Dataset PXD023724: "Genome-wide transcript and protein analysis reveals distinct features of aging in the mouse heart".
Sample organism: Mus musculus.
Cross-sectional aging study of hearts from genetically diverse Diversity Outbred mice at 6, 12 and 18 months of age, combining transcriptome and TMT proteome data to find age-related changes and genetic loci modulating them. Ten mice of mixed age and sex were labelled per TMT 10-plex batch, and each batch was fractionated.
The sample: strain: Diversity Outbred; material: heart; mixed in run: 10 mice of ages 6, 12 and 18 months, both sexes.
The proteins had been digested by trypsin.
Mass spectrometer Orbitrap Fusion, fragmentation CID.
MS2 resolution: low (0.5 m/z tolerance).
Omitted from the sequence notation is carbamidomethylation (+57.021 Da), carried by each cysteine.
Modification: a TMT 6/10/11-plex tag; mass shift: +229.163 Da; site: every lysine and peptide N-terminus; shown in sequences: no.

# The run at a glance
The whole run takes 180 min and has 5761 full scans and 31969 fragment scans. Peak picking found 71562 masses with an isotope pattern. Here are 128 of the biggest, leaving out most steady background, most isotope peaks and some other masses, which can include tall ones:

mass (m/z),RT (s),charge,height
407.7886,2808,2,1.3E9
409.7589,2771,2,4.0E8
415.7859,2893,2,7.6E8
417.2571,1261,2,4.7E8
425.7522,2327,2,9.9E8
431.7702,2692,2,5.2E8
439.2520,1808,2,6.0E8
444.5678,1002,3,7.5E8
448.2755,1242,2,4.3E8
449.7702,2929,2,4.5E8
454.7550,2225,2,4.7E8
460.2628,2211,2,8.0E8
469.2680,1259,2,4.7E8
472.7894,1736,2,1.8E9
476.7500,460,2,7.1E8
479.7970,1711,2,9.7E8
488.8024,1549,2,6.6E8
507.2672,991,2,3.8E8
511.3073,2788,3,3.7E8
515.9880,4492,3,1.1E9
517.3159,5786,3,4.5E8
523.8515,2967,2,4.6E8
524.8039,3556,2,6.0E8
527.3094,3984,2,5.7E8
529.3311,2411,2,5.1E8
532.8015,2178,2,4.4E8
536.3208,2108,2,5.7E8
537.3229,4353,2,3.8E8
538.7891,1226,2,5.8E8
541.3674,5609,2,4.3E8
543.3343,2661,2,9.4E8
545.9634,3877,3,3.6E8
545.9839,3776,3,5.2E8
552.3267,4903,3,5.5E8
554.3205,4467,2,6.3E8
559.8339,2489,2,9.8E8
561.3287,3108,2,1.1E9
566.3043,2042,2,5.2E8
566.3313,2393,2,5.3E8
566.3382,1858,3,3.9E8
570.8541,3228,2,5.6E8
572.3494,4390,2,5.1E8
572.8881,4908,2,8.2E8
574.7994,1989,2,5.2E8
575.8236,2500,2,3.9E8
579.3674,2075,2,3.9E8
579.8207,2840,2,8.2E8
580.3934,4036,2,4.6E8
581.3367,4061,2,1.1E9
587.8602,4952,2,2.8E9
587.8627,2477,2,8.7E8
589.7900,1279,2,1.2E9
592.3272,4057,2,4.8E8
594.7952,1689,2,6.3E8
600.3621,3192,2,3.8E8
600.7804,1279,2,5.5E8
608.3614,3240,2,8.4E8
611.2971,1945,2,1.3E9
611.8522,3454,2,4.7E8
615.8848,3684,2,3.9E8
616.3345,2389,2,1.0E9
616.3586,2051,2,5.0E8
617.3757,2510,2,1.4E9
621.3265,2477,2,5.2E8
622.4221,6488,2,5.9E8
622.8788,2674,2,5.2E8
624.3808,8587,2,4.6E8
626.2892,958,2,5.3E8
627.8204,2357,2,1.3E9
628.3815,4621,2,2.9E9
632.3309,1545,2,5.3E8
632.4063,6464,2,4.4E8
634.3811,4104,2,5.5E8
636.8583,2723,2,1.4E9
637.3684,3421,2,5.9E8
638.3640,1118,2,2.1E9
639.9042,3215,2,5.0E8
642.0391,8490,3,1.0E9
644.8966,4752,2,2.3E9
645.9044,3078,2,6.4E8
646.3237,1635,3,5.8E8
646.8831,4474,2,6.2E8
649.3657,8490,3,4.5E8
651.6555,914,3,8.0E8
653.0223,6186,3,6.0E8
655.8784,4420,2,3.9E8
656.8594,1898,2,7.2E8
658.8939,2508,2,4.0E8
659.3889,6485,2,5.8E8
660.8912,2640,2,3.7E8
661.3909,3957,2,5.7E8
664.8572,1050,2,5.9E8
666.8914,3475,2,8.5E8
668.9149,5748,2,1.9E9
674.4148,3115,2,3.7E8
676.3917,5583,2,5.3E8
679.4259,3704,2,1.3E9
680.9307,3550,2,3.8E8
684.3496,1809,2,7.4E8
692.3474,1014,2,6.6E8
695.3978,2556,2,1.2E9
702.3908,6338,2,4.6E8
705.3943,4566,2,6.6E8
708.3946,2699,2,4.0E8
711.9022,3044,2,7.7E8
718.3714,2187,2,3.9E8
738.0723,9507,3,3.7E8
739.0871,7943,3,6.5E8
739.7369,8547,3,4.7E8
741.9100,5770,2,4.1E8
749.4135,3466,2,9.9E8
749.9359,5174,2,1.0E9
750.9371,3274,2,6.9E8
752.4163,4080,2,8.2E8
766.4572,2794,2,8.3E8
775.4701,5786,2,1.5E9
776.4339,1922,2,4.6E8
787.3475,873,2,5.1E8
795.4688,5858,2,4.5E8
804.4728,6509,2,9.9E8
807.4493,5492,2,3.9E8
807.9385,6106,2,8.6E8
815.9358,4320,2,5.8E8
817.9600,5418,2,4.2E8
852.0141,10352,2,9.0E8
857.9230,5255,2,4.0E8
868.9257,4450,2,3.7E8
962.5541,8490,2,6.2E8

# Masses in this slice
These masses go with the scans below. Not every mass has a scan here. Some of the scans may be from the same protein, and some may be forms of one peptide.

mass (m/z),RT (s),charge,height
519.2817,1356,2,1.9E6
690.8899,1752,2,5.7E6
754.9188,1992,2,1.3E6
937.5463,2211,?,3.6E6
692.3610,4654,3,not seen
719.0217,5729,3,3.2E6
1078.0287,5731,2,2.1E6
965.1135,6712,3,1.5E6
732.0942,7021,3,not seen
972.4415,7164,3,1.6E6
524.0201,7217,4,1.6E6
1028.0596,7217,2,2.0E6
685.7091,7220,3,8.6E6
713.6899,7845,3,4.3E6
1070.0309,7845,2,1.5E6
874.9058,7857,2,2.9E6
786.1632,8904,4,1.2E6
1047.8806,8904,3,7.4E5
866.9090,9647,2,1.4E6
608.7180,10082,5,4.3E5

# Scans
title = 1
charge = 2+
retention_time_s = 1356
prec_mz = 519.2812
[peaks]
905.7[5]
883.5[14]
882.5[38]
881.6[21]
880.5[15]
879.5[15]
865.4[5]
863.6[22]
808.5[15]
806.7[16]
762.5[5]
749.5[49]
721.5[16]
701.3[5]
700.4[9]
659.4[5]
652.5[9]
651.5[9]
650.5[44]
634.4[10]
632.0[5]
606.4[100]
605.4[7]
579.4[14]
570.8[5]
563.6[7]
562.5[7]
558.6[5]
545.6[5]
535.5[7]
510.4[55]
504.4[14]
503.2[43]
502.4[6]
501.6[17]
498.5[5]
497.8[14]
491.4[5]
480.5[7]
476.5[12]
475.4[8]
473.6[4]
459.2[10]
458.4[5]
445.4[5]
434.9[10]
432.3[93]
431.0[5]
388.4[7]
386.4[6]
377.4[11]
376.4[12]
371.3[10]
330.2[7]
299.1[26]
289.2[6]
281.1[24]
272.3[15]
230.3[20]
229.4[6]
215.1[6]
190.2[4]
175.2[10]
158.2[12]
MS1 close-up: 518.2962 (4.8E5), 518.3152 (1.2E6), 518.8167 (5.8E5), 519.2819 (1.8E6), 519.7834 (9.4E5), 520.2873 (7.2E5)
Peak identities: [(606.4, "y6"), (432.3, "b2"), (510.4, "precursor-H2O++"), (749.5, "b5"), (650.5, "b4"), (863.6, "b7"), (230.3, "y5++"), (721.5, "y7"), (806.7, "b6"), (272.3, "y3-NH3"), (579.4, "b3"), (158.2, "y1-NH3"), (175.2, "y1"), (459.2, "y5"), (371.3, "y4-NH3"), (651.5, "b4 M+1"), (388.4, "y4")]
Assignment: SDFAVGGR, probability 99%

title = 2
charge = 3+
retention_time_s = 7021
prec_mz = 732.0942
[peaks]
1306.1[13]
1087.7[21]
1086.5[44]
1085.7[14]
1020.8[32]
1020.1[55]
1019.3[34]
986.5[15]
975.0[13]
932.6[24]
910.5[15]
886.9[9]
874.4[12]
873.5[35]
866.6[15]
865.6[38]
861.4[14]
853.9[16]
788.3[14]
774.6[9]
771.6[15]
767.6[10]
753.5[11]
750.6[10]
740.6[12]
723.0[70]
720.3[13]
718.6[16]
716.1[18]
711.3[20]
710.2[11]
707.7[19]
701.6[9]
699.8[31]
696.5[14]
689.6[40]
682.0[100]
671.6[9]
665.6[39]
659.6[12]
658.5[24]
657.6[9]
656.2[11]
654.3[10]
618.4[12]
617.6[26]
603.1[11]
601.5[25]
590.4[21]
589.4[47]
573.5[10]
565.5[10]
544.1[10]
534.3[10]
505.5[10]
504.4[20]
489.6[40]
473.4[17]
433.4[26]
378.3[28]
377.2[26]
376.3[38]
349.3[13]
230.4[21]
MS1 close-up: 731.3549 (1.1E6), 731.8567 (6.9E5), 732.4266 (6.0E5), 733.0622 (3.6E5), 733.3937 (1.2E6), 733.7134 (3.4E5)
Peak identities: no assignments
Assignment: no reliable match

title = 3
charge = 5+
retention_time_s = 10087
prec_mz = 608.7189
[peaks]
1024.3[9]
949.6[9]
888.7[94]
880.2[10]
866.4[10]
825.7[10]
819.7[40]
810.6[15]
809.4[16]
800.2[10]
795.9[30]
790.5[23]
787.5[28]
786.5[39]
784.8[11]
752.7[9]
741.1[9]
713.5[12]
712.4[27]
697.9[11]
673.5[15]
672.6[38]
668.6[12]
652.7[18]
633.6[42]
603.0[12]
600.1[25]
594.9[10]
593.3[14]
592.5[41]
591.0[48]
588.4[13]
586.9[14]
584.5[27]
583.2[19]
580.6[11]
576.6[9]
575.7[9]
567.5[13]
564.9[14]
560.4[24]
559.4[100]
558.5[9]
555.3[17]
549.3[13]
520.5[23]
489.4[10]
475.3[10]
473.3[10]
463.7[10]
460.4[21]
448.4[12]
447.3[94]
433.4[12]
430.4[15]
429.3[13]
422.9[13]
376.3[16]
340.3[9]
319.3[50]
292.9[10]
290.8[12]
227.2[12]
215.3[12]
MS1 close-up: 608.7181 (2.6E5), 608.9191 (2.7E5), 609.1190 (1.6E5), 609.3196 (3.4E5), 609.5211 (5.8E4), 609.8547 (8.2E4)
Peak identities: [(559.4, "b3"), (447.3, "y4"), (888.7, "y16++"), (319.3, "y3"), (786.5, "b5"), (672.6, "b4"), (712.4, "y7"), (584.5, "y5"), (560.4, "b3 M+1"), (520.5, "y10++"), (790.5, "y14++ or y21+++"), (460.4, "b2"), (652.7, "y12++"), (673.5, "b4 M+1"), (429.3, "y4-H2O"), (713.5, "y7 M+1"), (448.4, "y4 M+1"), (292.9, "y5++"), (949.6, "b6")]
Assignment: TEVLNYTTIPVYLPEITIGAHQGSR + a calcium ion in place of two protons (+37.947 Da) (site open), probability 90%

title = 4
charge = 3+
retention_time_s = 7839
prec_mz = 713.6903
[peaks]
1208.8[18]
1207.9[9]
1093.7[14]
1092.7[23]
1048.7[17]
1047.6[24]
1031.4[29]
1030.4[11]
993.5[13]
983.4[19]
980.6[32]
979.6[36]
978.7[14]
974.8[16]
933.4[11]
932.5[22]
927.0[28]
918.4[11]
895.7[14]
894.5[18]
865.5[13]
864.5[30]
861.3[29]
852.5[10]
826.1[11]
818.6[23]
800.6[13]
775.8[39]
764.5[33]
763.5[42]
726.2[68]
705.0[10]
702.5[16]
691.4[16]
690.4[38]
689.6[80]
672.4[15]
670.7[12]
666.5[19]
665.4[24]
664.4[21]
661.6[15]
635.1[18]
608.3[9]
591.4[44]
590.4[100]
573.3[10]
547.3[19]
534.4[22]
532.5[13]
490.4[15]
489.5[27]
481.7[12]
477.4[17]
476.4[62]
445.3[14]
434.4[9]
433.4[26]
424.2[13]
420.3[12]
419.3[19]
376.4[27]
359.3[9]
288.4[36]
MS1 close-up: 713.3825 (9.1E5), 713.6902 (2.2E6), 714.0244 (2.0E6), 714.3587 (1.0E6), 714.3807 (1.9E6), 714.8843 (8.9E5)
Peak identities: [(590.4, "y5"), (689.6, "y6"), (726.2, "b11++"), (476.4, "y4"), (591.4, "y5 M+1"), (763.5, "b5"), (775.8, "b12++"), (690.4, "y6 M+1"), (979.6, "b7"), (288.4, "y2"), (864.5, "b6"), (861.3, "b14++"), (1047.6, "y9"), (1092.7, "b8"), (818.6, "y7"), (932.5, "y8"), (664.4, "b4"), (419.3, "y3"), (477.4, "y4 M+1"), (1048.7, "y9 M+1"), (672.4, "y6-NH3"), (661.6, "b10++"), (1093.7, "b8 M+1"), (865.5, "b6 M+1"), (933.4, "y8 M+1")]
Assignment: TFGEVTDLDNEVNGMLR, probability 99%

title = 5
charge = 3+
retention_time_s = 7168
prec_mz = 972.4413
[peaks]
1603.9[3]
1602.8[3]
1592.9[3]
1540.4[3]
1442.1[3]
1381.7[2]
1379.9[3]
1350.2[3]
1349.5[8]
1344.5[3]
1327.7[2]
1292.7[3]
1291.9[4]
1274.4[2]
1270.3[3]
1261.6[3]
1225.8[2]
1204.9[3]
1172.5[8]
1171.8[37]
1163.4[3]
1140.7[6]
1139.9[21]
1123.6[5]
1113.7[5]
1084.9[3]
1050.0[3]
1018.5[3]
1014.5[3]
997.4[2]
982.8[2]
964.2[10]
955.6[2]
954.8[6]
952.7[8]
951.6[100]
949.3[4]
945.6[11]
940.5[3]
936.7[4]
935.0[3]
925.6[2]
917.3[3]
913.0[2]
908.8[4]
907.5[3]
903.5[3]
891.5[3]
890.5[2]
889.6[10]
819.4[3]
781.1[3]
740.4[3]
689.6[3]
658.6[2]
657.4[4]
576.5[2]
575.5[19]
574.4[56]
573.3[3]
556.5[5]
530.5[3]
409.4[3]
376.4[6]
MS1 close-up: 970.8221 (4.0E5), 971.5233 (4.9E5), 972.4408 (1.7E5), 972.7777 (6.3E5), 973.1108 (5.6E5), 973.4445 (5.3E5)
Peak identities: [(951.6, "y14++"), (574.4, "y3"), (1171.8, "b17++"), (575.5, "y3 M+1"), (889.6, "y6"), (376.4, "y1"), (556.5, "y3-H2O"), (1291.9, "y9"), (1018.5, "y7"), (1270.3, "y19++"), (1292.7, "y9 M+1"), (689.6, "y4"), (1204.9, "y8"), (1225.8, "b8"), (890.5, "y6 M+1")]
Assignment: M(+15.99)SEMCEVLVYDSWEAEDPTK, carrying a sodium ion in place of a proton (+21.982 Da) at an undetermined site, probability 60%; or MSEM(+15.99)CEVLVYDSWEAEDPTK + a sodium ion in place of a proton (+21.982 Da) (site open), probability 30%
The peaks do not settle the modification site.

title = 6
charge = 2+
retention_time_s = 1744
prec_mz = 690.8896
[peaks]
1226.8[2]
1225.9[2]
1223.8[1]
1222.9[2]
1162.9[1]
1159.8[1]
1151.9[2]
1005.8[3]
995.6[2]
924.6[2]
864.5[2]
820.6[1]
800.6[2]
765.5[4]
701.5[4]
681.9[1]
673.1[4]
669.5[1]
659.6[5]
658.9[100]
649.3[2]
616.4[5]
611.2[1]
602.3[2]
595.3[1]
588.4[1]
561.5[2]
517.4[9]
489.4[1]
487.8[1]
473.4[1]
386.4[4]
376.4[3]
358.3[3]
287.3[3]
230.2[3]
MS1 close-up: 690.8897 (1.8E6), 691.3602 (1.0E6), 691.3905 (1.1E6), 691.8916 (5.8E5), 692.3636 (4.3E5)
Peak identities: [(517.4, "b3"), (616.4, "b4"), (765.5, "y5"), (386.4, "b2"), (287.3, "b1"), (376.4, "y1"), (561.5, "y3"), (995.6, "y7"), (489.4, "a3")]
Assignment: GVMVGM(+15.99)GQK, probability 99%

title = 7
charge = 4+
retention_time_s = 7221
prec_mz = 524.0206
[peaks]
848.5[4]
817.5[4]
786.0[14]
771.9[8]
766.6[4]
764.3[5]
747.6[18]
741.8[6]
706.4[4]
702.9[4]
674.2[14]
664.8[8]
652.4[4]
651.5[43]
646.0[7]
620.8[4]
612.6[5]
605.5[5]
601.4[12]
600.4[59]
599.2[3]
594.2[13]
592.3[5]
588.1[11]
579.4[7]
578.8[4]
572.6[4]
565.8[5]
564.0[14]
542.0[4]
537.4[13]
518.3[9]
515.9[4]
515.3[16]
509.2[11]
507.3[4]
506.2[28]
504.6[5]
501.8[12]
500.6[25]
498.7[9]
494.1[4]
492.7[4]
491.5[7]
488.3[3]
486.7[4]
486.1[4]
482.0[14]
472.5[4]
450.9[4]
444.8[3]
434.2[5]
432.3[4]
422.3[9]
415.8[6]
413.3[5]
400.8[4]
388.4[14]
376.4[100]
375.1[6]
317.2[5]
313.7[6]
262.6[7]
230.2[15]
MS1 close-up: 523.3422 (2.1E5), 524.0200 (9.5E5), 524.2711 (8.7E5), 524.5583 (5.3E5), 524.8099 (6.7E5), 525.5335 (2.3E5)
Peak identities: [(376.4, "y1"), (600.4, "b4"), (651.5, "y4"), (747.6, "b5 or y12++"), (786.0, "b14++"), (674.2, "y11++"), (388.4, "b2"), (537.4, "y8++ or b9-H2O++"), (601.4, "b4 M+1"), (588.1, "y9++"), (317.2, "b1"), (652.4, "y4 M+1"), (848.5, "b6")]
Assignment: SAPDFTATAVVDGAFK with a calcium ion in place of two protons (+37.947 Da) (unlocalised), probability 90%

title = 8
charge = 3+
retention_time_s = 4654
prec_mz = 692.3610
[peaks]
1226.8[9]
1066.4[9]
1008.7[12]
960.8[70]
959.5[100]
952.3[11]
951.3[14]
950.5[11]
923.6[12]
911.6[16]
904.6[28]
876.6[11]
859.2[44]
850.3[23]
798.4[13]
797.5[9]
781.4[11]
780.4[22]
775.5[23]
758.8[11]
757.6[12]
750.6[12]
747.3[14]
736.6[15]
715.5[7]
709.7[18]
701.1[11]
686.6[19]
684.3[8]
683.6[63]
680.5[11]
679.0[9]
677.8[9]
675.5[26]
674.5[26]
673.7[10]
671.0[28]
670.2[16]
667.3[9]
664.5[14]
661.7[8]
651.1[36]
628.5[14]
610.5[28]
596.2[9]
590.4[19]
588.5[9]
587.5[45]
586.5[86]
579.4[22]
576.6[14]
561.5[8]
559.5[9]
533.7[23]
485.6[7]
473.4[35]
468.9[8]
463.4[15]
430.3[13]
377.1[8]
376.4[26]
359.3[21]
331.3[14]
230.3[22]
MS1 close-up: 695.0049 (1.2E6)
Peak identities: no assignments
Assignment: no reliable match

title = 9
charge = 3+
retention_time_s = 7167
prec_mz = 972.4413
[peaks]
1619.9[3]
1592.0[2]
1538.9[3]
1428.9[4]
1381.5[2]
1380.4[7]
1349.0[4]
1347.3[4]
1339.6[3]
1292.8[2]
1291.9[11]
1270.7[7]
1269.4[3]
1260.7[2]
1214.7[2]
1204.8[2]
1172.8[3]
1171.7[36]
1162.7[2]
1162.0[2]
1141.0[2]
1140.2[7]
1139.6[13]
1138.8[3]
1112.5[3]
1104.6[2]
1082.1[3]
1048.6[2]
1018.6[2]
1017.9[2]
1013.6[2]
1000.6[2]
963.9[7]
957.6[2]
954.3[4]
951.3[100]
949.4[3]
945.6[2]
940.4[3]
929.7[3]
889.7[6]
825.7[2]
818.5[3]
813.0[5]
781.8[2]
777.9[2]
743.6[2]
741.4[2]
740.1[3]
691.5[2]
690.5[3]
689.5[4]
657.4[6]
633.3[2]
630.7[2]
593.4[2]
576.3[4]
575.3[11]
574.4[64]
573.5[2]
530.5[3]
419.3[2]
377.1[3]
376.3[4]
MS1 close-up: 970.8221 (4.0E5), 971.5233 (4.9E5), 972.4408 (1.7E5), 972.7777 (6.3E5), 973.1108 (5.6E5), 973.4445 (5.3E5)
Peak identities: [(574.4, "y3"), (1171.7, "b17++"), (1291.9, "y9"), (575.3, "y3 M+1"), (889.7, "y6"), (813.0, "b11++"), (376.3, "y1"), (1428.9, "y10"), (689.5, "y4"), (818.5, "y5"), (1112.5, "b7"), (1013.6, "b6"), (1292.8, "y9 M+1"), (1592.0, "y11"), (593.4, "b3"), (1204.8, "y8")]
Assignment: M(+15.99)SEMCEVLVYDSWEAEDPTK, carrying a sodium ion in place of a proton (+21.982 Da) at an undetermined site, probability 90%

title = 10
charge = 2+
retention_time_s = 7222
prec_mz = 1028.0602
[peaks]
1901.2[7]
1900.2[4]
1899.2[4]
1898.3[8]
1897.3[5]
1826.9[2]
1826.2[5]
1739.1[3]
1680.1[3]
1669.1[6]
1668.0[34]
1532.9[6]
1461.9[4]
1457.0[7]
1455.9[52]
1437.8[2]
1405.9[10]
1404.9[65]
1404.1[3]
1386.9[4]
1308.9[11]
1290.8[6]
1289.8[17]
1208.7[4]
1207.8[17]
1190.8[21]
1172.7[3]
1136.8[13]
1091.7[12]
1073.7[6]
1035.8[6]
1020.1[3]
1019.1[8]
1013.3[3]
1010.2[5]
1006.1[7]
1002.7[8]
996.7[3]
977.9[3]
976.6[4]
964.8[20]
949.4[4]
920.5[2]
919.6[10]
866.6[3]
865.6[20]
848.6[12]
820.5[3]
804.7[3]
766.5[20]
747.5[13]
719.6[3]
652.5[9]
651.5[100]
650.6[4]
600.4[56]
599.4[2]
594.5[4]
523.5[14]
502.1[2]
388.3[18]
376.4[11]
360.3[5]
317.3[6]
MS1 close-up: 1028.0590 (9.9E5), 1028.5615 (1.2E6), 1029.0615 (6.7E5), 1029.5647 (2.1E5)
Against scan 7, the neutral mass is about 37.95 Da lighter. Recurring here: scan 7's b1, b2, b4, b6, y1 and y4.
Peak identities: [(651.5, "y4"), (1404.9, "b12"), (600.4, "b4"), (1455.9, "y12"), (1668.0, "y14"), (1190.8, "b10"), (766.5, "y5"), (964.8, "y7"), (865.6, "y6"), (388.3, "b2"), (1207.8, "y10"), (1289.8, "b11"), (523.5, "y2"), (1136.8, "y9"), (747.5, "b5"), (848.6, "b6"), (1091.7, "b9"), (376.4, "y1"), (1308.9, "y11"), (1405.9, "b12 M+1"), (919.6, "b7"), (652.5, "y4 M+1"), (1019.1, "precursor-H2O++"), (1002.7, "b8-H2O"), (1457.0, "y12 M+1"), (1073.7, "b9-H2O"), (1035.8, "y8"), (1669.1, "y14 M+1"), (1532.9, "b14"), (317.3, "b1"), (360.3, "a2"), (1208.7, "y10 M+1"), (1461.9, "b13"), (594.5, "y3"), (1386.9, "b12-H2O"), (1172.7, "b10-H2O"), (1739.1, "y15"), (820.5, "a6"), (866.6, "y6 M+1"), (719.6, "a5"), (1680.1, "b15"), (920.5, "b7 M+1")]
Assignment: SAPDFTATAVVDGAFK, probability 99%

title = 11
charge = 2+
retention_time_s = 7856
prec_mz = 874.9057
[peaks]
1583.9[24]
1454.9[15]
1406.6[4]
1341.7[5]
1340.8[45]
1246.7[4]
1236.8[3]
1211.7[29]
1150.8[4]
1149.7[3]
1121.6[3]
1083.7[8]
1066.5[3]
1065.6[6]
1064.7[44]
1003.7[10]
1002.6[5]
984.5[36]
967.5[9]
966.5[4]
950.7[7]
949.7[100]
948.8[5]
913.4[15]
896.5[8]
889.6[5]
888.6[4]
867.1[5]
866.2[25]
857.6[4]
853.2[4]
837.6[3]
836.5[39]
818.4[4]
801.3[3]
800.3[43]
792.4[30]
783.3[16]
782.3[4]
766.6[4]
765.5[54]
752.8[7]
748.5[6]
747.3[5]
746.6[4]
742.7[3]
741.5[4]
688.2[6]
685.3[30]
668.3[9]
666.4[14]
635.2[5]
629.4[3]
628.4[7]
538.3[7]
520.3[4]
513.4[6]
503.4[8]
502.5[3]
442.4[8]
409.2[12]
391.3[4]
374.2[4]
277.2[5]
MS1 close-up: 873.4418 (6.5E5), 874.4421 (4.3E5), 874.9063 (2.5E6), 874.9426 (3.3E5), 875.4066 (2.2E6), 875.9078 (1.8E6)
Peak identities: [(949.7, "b6"), (765.5, "b4"), (1340.8, "b9"), (1064.7, "b7"), (800.3, "y6"), (836.5, "b5"), (984.5, "y8"), (685.3, "y5"), (1211.7, "b8"), (866.2, "precursor-H2O++"), (1583.9, "b11"), (783.3, "y6-NH3"), (913.4, "y7"), (1454.9, "b10"), (666.4, "b3"), (409.2, "y3"), (668.3, "y5-NH3"), (967.5, "y8-NH3"), (1083.7, "y9"), (503.4, "b2"), (950.7, "b6 M+1"), (538.3, "y4"), (748.5, "b4-NH3"), (1341.7, "b9 M+1"), (277.2, "y2-H2O"), (391.3, "y3-H2O"), (966.5, "y8-H2O"), (782.3, "y6-H2O"), (520.3, "y4-H2O"), (766.6, "b4 M+1"), (1246.7, "y10"), (1406.6, "y11"), (801.3, "y6 M+1"), (837.6, "b5 M+1")]
Assignment: LCYVALDFENEM(+15.99), probability 99%

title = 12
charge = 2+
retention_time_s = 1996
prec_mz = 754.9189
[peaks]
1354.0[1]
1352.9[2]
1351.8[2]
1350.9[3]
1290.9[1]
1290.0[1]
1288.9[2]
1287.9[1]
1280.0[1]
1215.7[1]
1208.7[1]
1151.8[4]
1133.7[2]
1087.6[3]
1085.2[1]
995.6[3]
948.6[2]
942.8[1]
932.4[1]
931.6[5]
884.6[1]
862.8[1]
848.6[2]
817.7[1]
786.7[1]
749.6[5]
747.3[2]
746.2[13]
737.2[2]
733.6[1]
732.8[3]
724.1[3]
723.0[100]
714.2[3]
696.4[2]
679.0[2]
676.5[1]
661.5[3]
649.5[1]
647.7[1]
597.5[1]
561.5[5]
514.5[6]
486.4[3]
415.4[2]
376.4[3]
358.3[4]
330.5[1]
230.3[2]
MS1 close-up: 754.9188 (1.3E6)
Relative to scan 6, the neutral mass is about 128.06 Da heavier. Recurring here: scan 6's y1, y3 and y7. Shifted by that mass: that scan's b2 to 514.5 (b3 here).
Peak identities: [(746.2, "precursor-H2O++"), (514.5, "b3"), (931.6, "b7-NH3"), (749.6, "y5"), (561.5, "y3"), (1151.8, "y9"), (358.3, "b1"), (995.6, "y7"), (661.5, "b4"), (376.4, "y1"), (948.6, "b7")]
Assignment: QGVM(+15.99)VGMGQK, probability 99%

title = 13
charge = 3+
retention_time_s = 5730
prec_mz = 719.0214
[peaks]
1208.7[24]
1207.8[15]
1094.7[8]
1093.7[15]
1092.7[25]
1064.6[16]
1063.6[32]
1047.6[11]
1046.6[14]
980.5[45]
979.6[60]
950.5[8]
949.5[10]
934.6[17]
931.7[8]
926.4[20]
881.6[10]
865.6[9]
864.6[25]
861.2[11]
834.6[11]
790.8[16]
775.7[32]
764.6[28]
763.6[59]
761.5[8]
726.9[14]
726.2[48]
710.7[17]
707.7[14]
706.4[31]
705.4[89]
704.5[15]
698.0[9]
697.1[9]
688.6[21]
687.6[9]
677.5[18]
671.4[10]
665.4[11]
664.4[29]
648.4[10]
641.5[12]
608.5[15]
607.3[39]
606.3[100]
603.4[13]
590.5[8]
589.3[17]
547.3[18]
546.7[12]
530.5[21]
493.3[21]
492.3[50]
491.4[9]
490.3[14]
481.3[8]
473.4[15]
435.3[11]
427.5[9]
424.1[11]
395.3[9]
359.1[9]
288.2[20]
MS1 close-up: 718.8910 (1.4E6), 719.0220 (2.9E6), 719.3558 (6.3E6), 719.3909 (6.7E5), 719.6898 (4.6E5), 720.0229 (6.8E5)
Compared with scan 4, this peptide measures about 15.99 Da heavier. Shared peaks include scan 4's b5, b6, b7, b8, b11++, b12++, b14++ and y2. Shifted by that mass: scan 4's y3 to 435.3, y4 to 492.3, y5 to 606.3, y6 to 705.4, y7 to 834.6.
Peak identities: [(606.3, "y5"), (705.4, "y6"), (979.6, "b7"), (763.6, "b5"), (492.3, "y4"), (726.2, "b11++"), (980.5, "b7 M+1"), (607.3, "y5 M+1"), (775.7, "b12++"), (1063.6, "y9"), (706.4, "y6 M+1"), (664.4, "b4"), (764.6, "b5 M+1"), (1092.7, "b8"), (864.6, "b6"), (493.3, "y4 M+1"), (288.2, "y2"), (934.6, "b15++"), (589.3, "y10++ or y5-NH3"), (1064.6, "y9 M+1"), (1207.8, "b9"), (1093.7, "b8 M+1"), (1046.6, "y9-NH3"), (861.2, "b14++"), (435.3, "y3"), (834.6, "y7"), (1047.6, "y9-NH3 M+1"), (665.4, "b4 M+1"), (697.1, "y12++"), (865.6, "b6 M+1")]
Assignment: TFGEVTDLDNEVNGM(+15.99)LR, probability 99%

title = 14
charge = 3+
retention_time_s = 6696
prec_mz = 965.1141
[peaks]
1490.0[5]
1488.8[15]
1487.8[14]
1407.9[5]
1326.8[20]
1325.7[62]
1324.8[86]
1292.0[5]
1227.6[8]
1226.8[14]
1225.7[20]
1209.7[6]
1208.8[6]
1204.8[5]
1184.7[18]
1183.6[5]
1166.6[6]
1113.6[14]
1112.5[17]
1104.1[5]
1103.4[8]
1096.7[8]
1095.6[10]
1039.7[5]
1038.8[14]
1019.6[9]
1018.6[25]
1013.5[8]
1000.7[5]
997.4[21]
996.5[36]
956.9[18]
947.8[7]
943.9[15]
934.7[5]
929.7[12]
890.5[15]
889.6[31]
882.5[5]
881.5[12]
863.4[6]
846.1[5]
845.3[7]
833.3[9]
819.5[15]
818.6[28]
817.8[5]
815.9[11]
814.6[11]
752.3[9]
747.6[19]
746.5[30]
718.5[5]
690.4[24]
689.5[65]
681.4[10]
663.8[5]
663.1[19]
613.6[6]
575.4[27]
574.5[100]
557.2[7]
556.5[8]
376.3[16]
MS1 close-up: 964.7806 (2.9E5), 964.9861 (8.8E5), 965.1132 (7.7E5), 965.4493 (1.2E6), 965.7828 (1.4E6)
Relative to scan 9, the neutral mass is about 21.98 Da lighter. The peaks in common include scan 9's b6, b7, y1, y3, y4, y5 and y6.
Peak identities: [(574.5, "y3"), (1324.8, "b9"), (689.5, "y4"), (1325.7, "b9 M+1"), (996.5, "y15-H2O++ or b6-NH3"), (889.6, "y6"), (818.6, "y5"), (575.4, "y3 M+1"), (1018.6, "y7"), (690.4, "y4 M+1"), (1225.7, "b8"), (663.1, "b9++"), (1112.5, "b7"), (376.3, "y1"), (1488.8, "b10 M+1"), (890.5, "y6 M+1"), (819.5, "y5 M+1"), (1226.8, "b8 M+1"), (1487.8, "b10"), (1113.6, "b7 M+1"), (1038.8, "b15++"), (929.7, "b13-H2O++"), (1019.6, "y7 M+1"), (556.5, "y3-H2O"), (1013.5, "b6"), (1000.7, "y7-H2O")]
Assignment: MSEM(+15.99)CEVLVYDSWEAEDPTK, probability 55%; or M(+15.99)SEMCEVLVYDSWEAEDPTK, probability 45%
The peaks do not settle the modification site.

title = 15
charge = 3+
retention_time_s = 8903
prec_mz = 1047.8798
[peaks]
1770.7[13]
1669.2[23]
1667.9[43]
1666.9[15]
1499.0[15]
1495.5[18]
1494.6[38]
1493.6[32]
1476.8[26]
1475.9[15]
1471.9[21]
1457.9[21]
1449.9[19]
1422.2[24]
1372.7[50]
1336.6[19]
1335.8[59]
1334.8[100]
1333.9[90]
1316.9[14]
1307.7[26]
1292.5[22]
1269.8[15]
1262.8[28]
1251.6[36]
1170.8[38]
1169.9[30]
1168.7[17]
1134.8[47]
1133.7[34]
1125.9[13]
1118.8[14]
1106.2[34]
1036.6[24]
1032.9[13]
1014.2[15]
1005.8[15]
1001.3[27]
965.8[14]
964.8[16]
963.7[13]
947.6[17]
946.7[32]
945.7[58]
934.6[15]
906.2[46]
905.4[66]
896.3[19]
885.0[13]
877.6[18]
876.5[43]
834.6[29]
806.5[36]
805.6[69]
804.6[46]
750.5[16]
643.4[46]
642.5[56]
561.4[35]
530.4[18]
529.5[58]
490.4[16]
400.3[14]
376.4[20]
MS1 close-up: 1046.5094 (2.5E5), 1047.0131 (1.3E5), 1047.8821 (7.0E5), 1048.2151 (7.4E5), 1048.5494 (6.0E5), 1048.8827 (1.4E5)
Peak identities: [(1333.9, "y10"), (805.6, "b5"), (905.4, "b15++"), (529.5, "b3"), (642.5, "b4"), (804.6, "y5"), (876.5, "b6"), (806.5, "b5 M+1"), (561.4, "y3"), (1133.7, "b9 or y19++"), (1169.9, "b20++"), (1457.9, "b12-H2O"), (376.4, "y1"), (896.3, "b15-H2O++"), (530.4, "b3 M+1"), (877.6, "b6 M+1"), (490.4, "y2"), (1475.9, "b12"), (1666.9, "y13"), (400.3, "b2"), (963.7, "b7")]
Assignment: AVEIYASVAQLTPVDSEALENEANK + a sodium ion in place of a proton (+21.982 Da) (site open), probability 90%

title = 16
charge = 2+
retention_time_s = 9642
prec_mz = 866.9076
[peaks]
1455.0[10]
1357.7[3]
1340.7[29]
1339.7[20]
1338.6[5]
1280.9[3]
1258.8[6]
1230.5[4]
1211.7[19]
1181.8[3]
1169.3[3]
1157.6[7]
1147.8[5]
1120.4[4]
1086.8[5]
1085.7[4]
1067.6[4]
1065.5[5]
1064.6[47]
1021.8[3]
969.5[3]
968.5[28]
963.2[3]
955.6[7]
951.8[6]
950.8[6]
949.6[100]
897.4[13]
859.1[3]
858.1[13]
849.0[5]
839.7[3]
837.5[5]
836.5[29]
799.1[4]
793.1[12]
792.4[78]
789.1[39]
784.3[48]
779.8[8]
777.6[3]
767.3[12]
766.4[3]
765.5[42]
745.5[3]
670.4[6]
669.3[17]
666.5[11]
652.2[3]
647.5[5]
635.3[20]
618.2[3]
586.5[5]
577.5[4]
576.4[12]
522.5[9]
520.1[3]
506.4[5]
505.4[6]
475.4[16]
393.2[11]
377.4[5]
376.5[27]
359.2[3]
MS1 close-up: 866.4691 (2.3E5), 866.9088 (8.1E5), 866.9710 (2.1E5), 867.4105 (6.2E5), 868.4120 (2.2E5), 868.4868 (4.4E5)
Compared with scan 11, the neutral mass is about 16.00 Da lighter. The peaks in common include that scan's b3, b4, b5, b6, b7, b8, b9 and b10. Shifted by that mass: that scan's y3 to 393.2, y5 to 669.3, y6 to 784.3, y7 to 897.4, y8 to 968.5.
Peak identities: [(949.6, "b6"), (784.3, "y6"), (1064.6, "b7"), (765.5, "b4"), (836.5, "b5"), (1340.7, "b9"), (968.5, "y8"), (1211.7, "b8"), (669.3, "y5"), (475.4, "a2"), (858.1, "precursor-H2O++"), (897.4, "y7"), (767.3, "y6-NH3"), (666.5, "b3"), (393.2, "y3"), (1455.0, "b10"), (670.4, "y5 M+1"), (950.8, "b6 M+1"), (1065.5, "b7 M+1"), (837.5, "b5 M+1"), (1067.6, "y9"), (1230.5, "y10"), (969.5, "y8 M+1"), (652.2, "y5-NH3")]
Assignment: LCYVALDFENEM, probability 99%

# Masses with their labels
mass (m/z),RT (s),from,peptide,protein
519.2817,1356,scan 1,SDFAVGGR,Lamc1
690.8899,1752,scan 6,GVMVGM(+15.99)GQK,Acta1 (or a close relative)
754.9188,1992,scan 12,QGVM(+15.99)VGMGQK,Acta1 (or a close relative)
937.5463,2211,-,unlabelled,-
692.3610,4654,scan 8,unlabelled,-
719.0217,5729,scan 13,TFGEVTDLDNEVNGM(+15.99)LR,Lamc1
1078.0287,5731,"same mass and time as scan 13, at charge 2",TFGEVTDLDNEVNGM(+15.99)LR,Lamc1
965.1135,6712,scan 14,MSEM(+15.99)CEVLVYDSWEAEDPTK (site uncertain),Ndufa10
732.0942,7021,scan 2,unlabelled,-
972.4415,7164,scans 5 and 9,M(+15.99)SEMCEVLVYDSWEAEDPTK with a sodium ion in place of a proton (+21.982 Da) (unlocalised),Ndufa10
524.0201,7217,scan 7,SAPDFTATAVVDGAFK with a calcium ion in place of two protons (+37.947 Da); the site is not settled,Prdx2
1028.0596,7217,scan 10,SAPDFTATAVVDGAFK,Prdx2
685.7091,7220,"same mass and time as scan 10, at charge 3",SAPDFTATAVVDGAFK,Prdx2
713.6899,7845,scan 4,TFGEVTDLDNEVNGMLR,Lamc1
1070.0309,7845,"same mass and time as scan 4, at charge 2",TFGEVTDLDNEVNGMLR,Lamc1
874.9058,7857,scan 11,LCYVALDFENEM(+15.99),Acta1 (or a close relative)
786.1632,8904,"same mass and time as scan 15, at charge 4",AVEIYASVAQLTPVDSEALENEANK with a sodium ion in place of a proton (+21.982 Da) (unlocalised),Lamc1
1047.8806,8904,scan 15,"AVEIYASVAQLTPVDSEALENEANK, carrying a sodium ion in place of a proton (+21.982 Da) at an undetermined site",Lamc1
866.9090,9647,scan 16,LCYVALDFENEM,Acta1 (or a close relative)
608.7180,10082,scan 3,"TEVLNYTTIPVYLPEITIGAHQGSR plus a calcium ion in place of two protons (+37.947 Da), site not determined",Ndufa10

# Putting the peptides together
- Scans 1, 4, 13 and 15: 3 peptides of Laminin subunit gamma-1 (Lamc1, P02468). These scans cover residues 276-283, 1262-1286 and 1448-1464 of its 1607 residues.
- Scans 3, 5, 9 and 14: 2 peptides of NADH dehydrogenase [ubiquinone] 1 alpha subcomplex subunit 10, mitochondrial (Ndufa10, Q99LC3). These scans cover residues 249-268 and 302-326 of its 355 residues.
- Scans 6, 11, 12 and 16: 3 peptides of Actin, alpha skeletal muscle (Acta1, P68134). These scans cover residues 43-52 and 218-229 of its 377 residues. Each could also come from a close relative.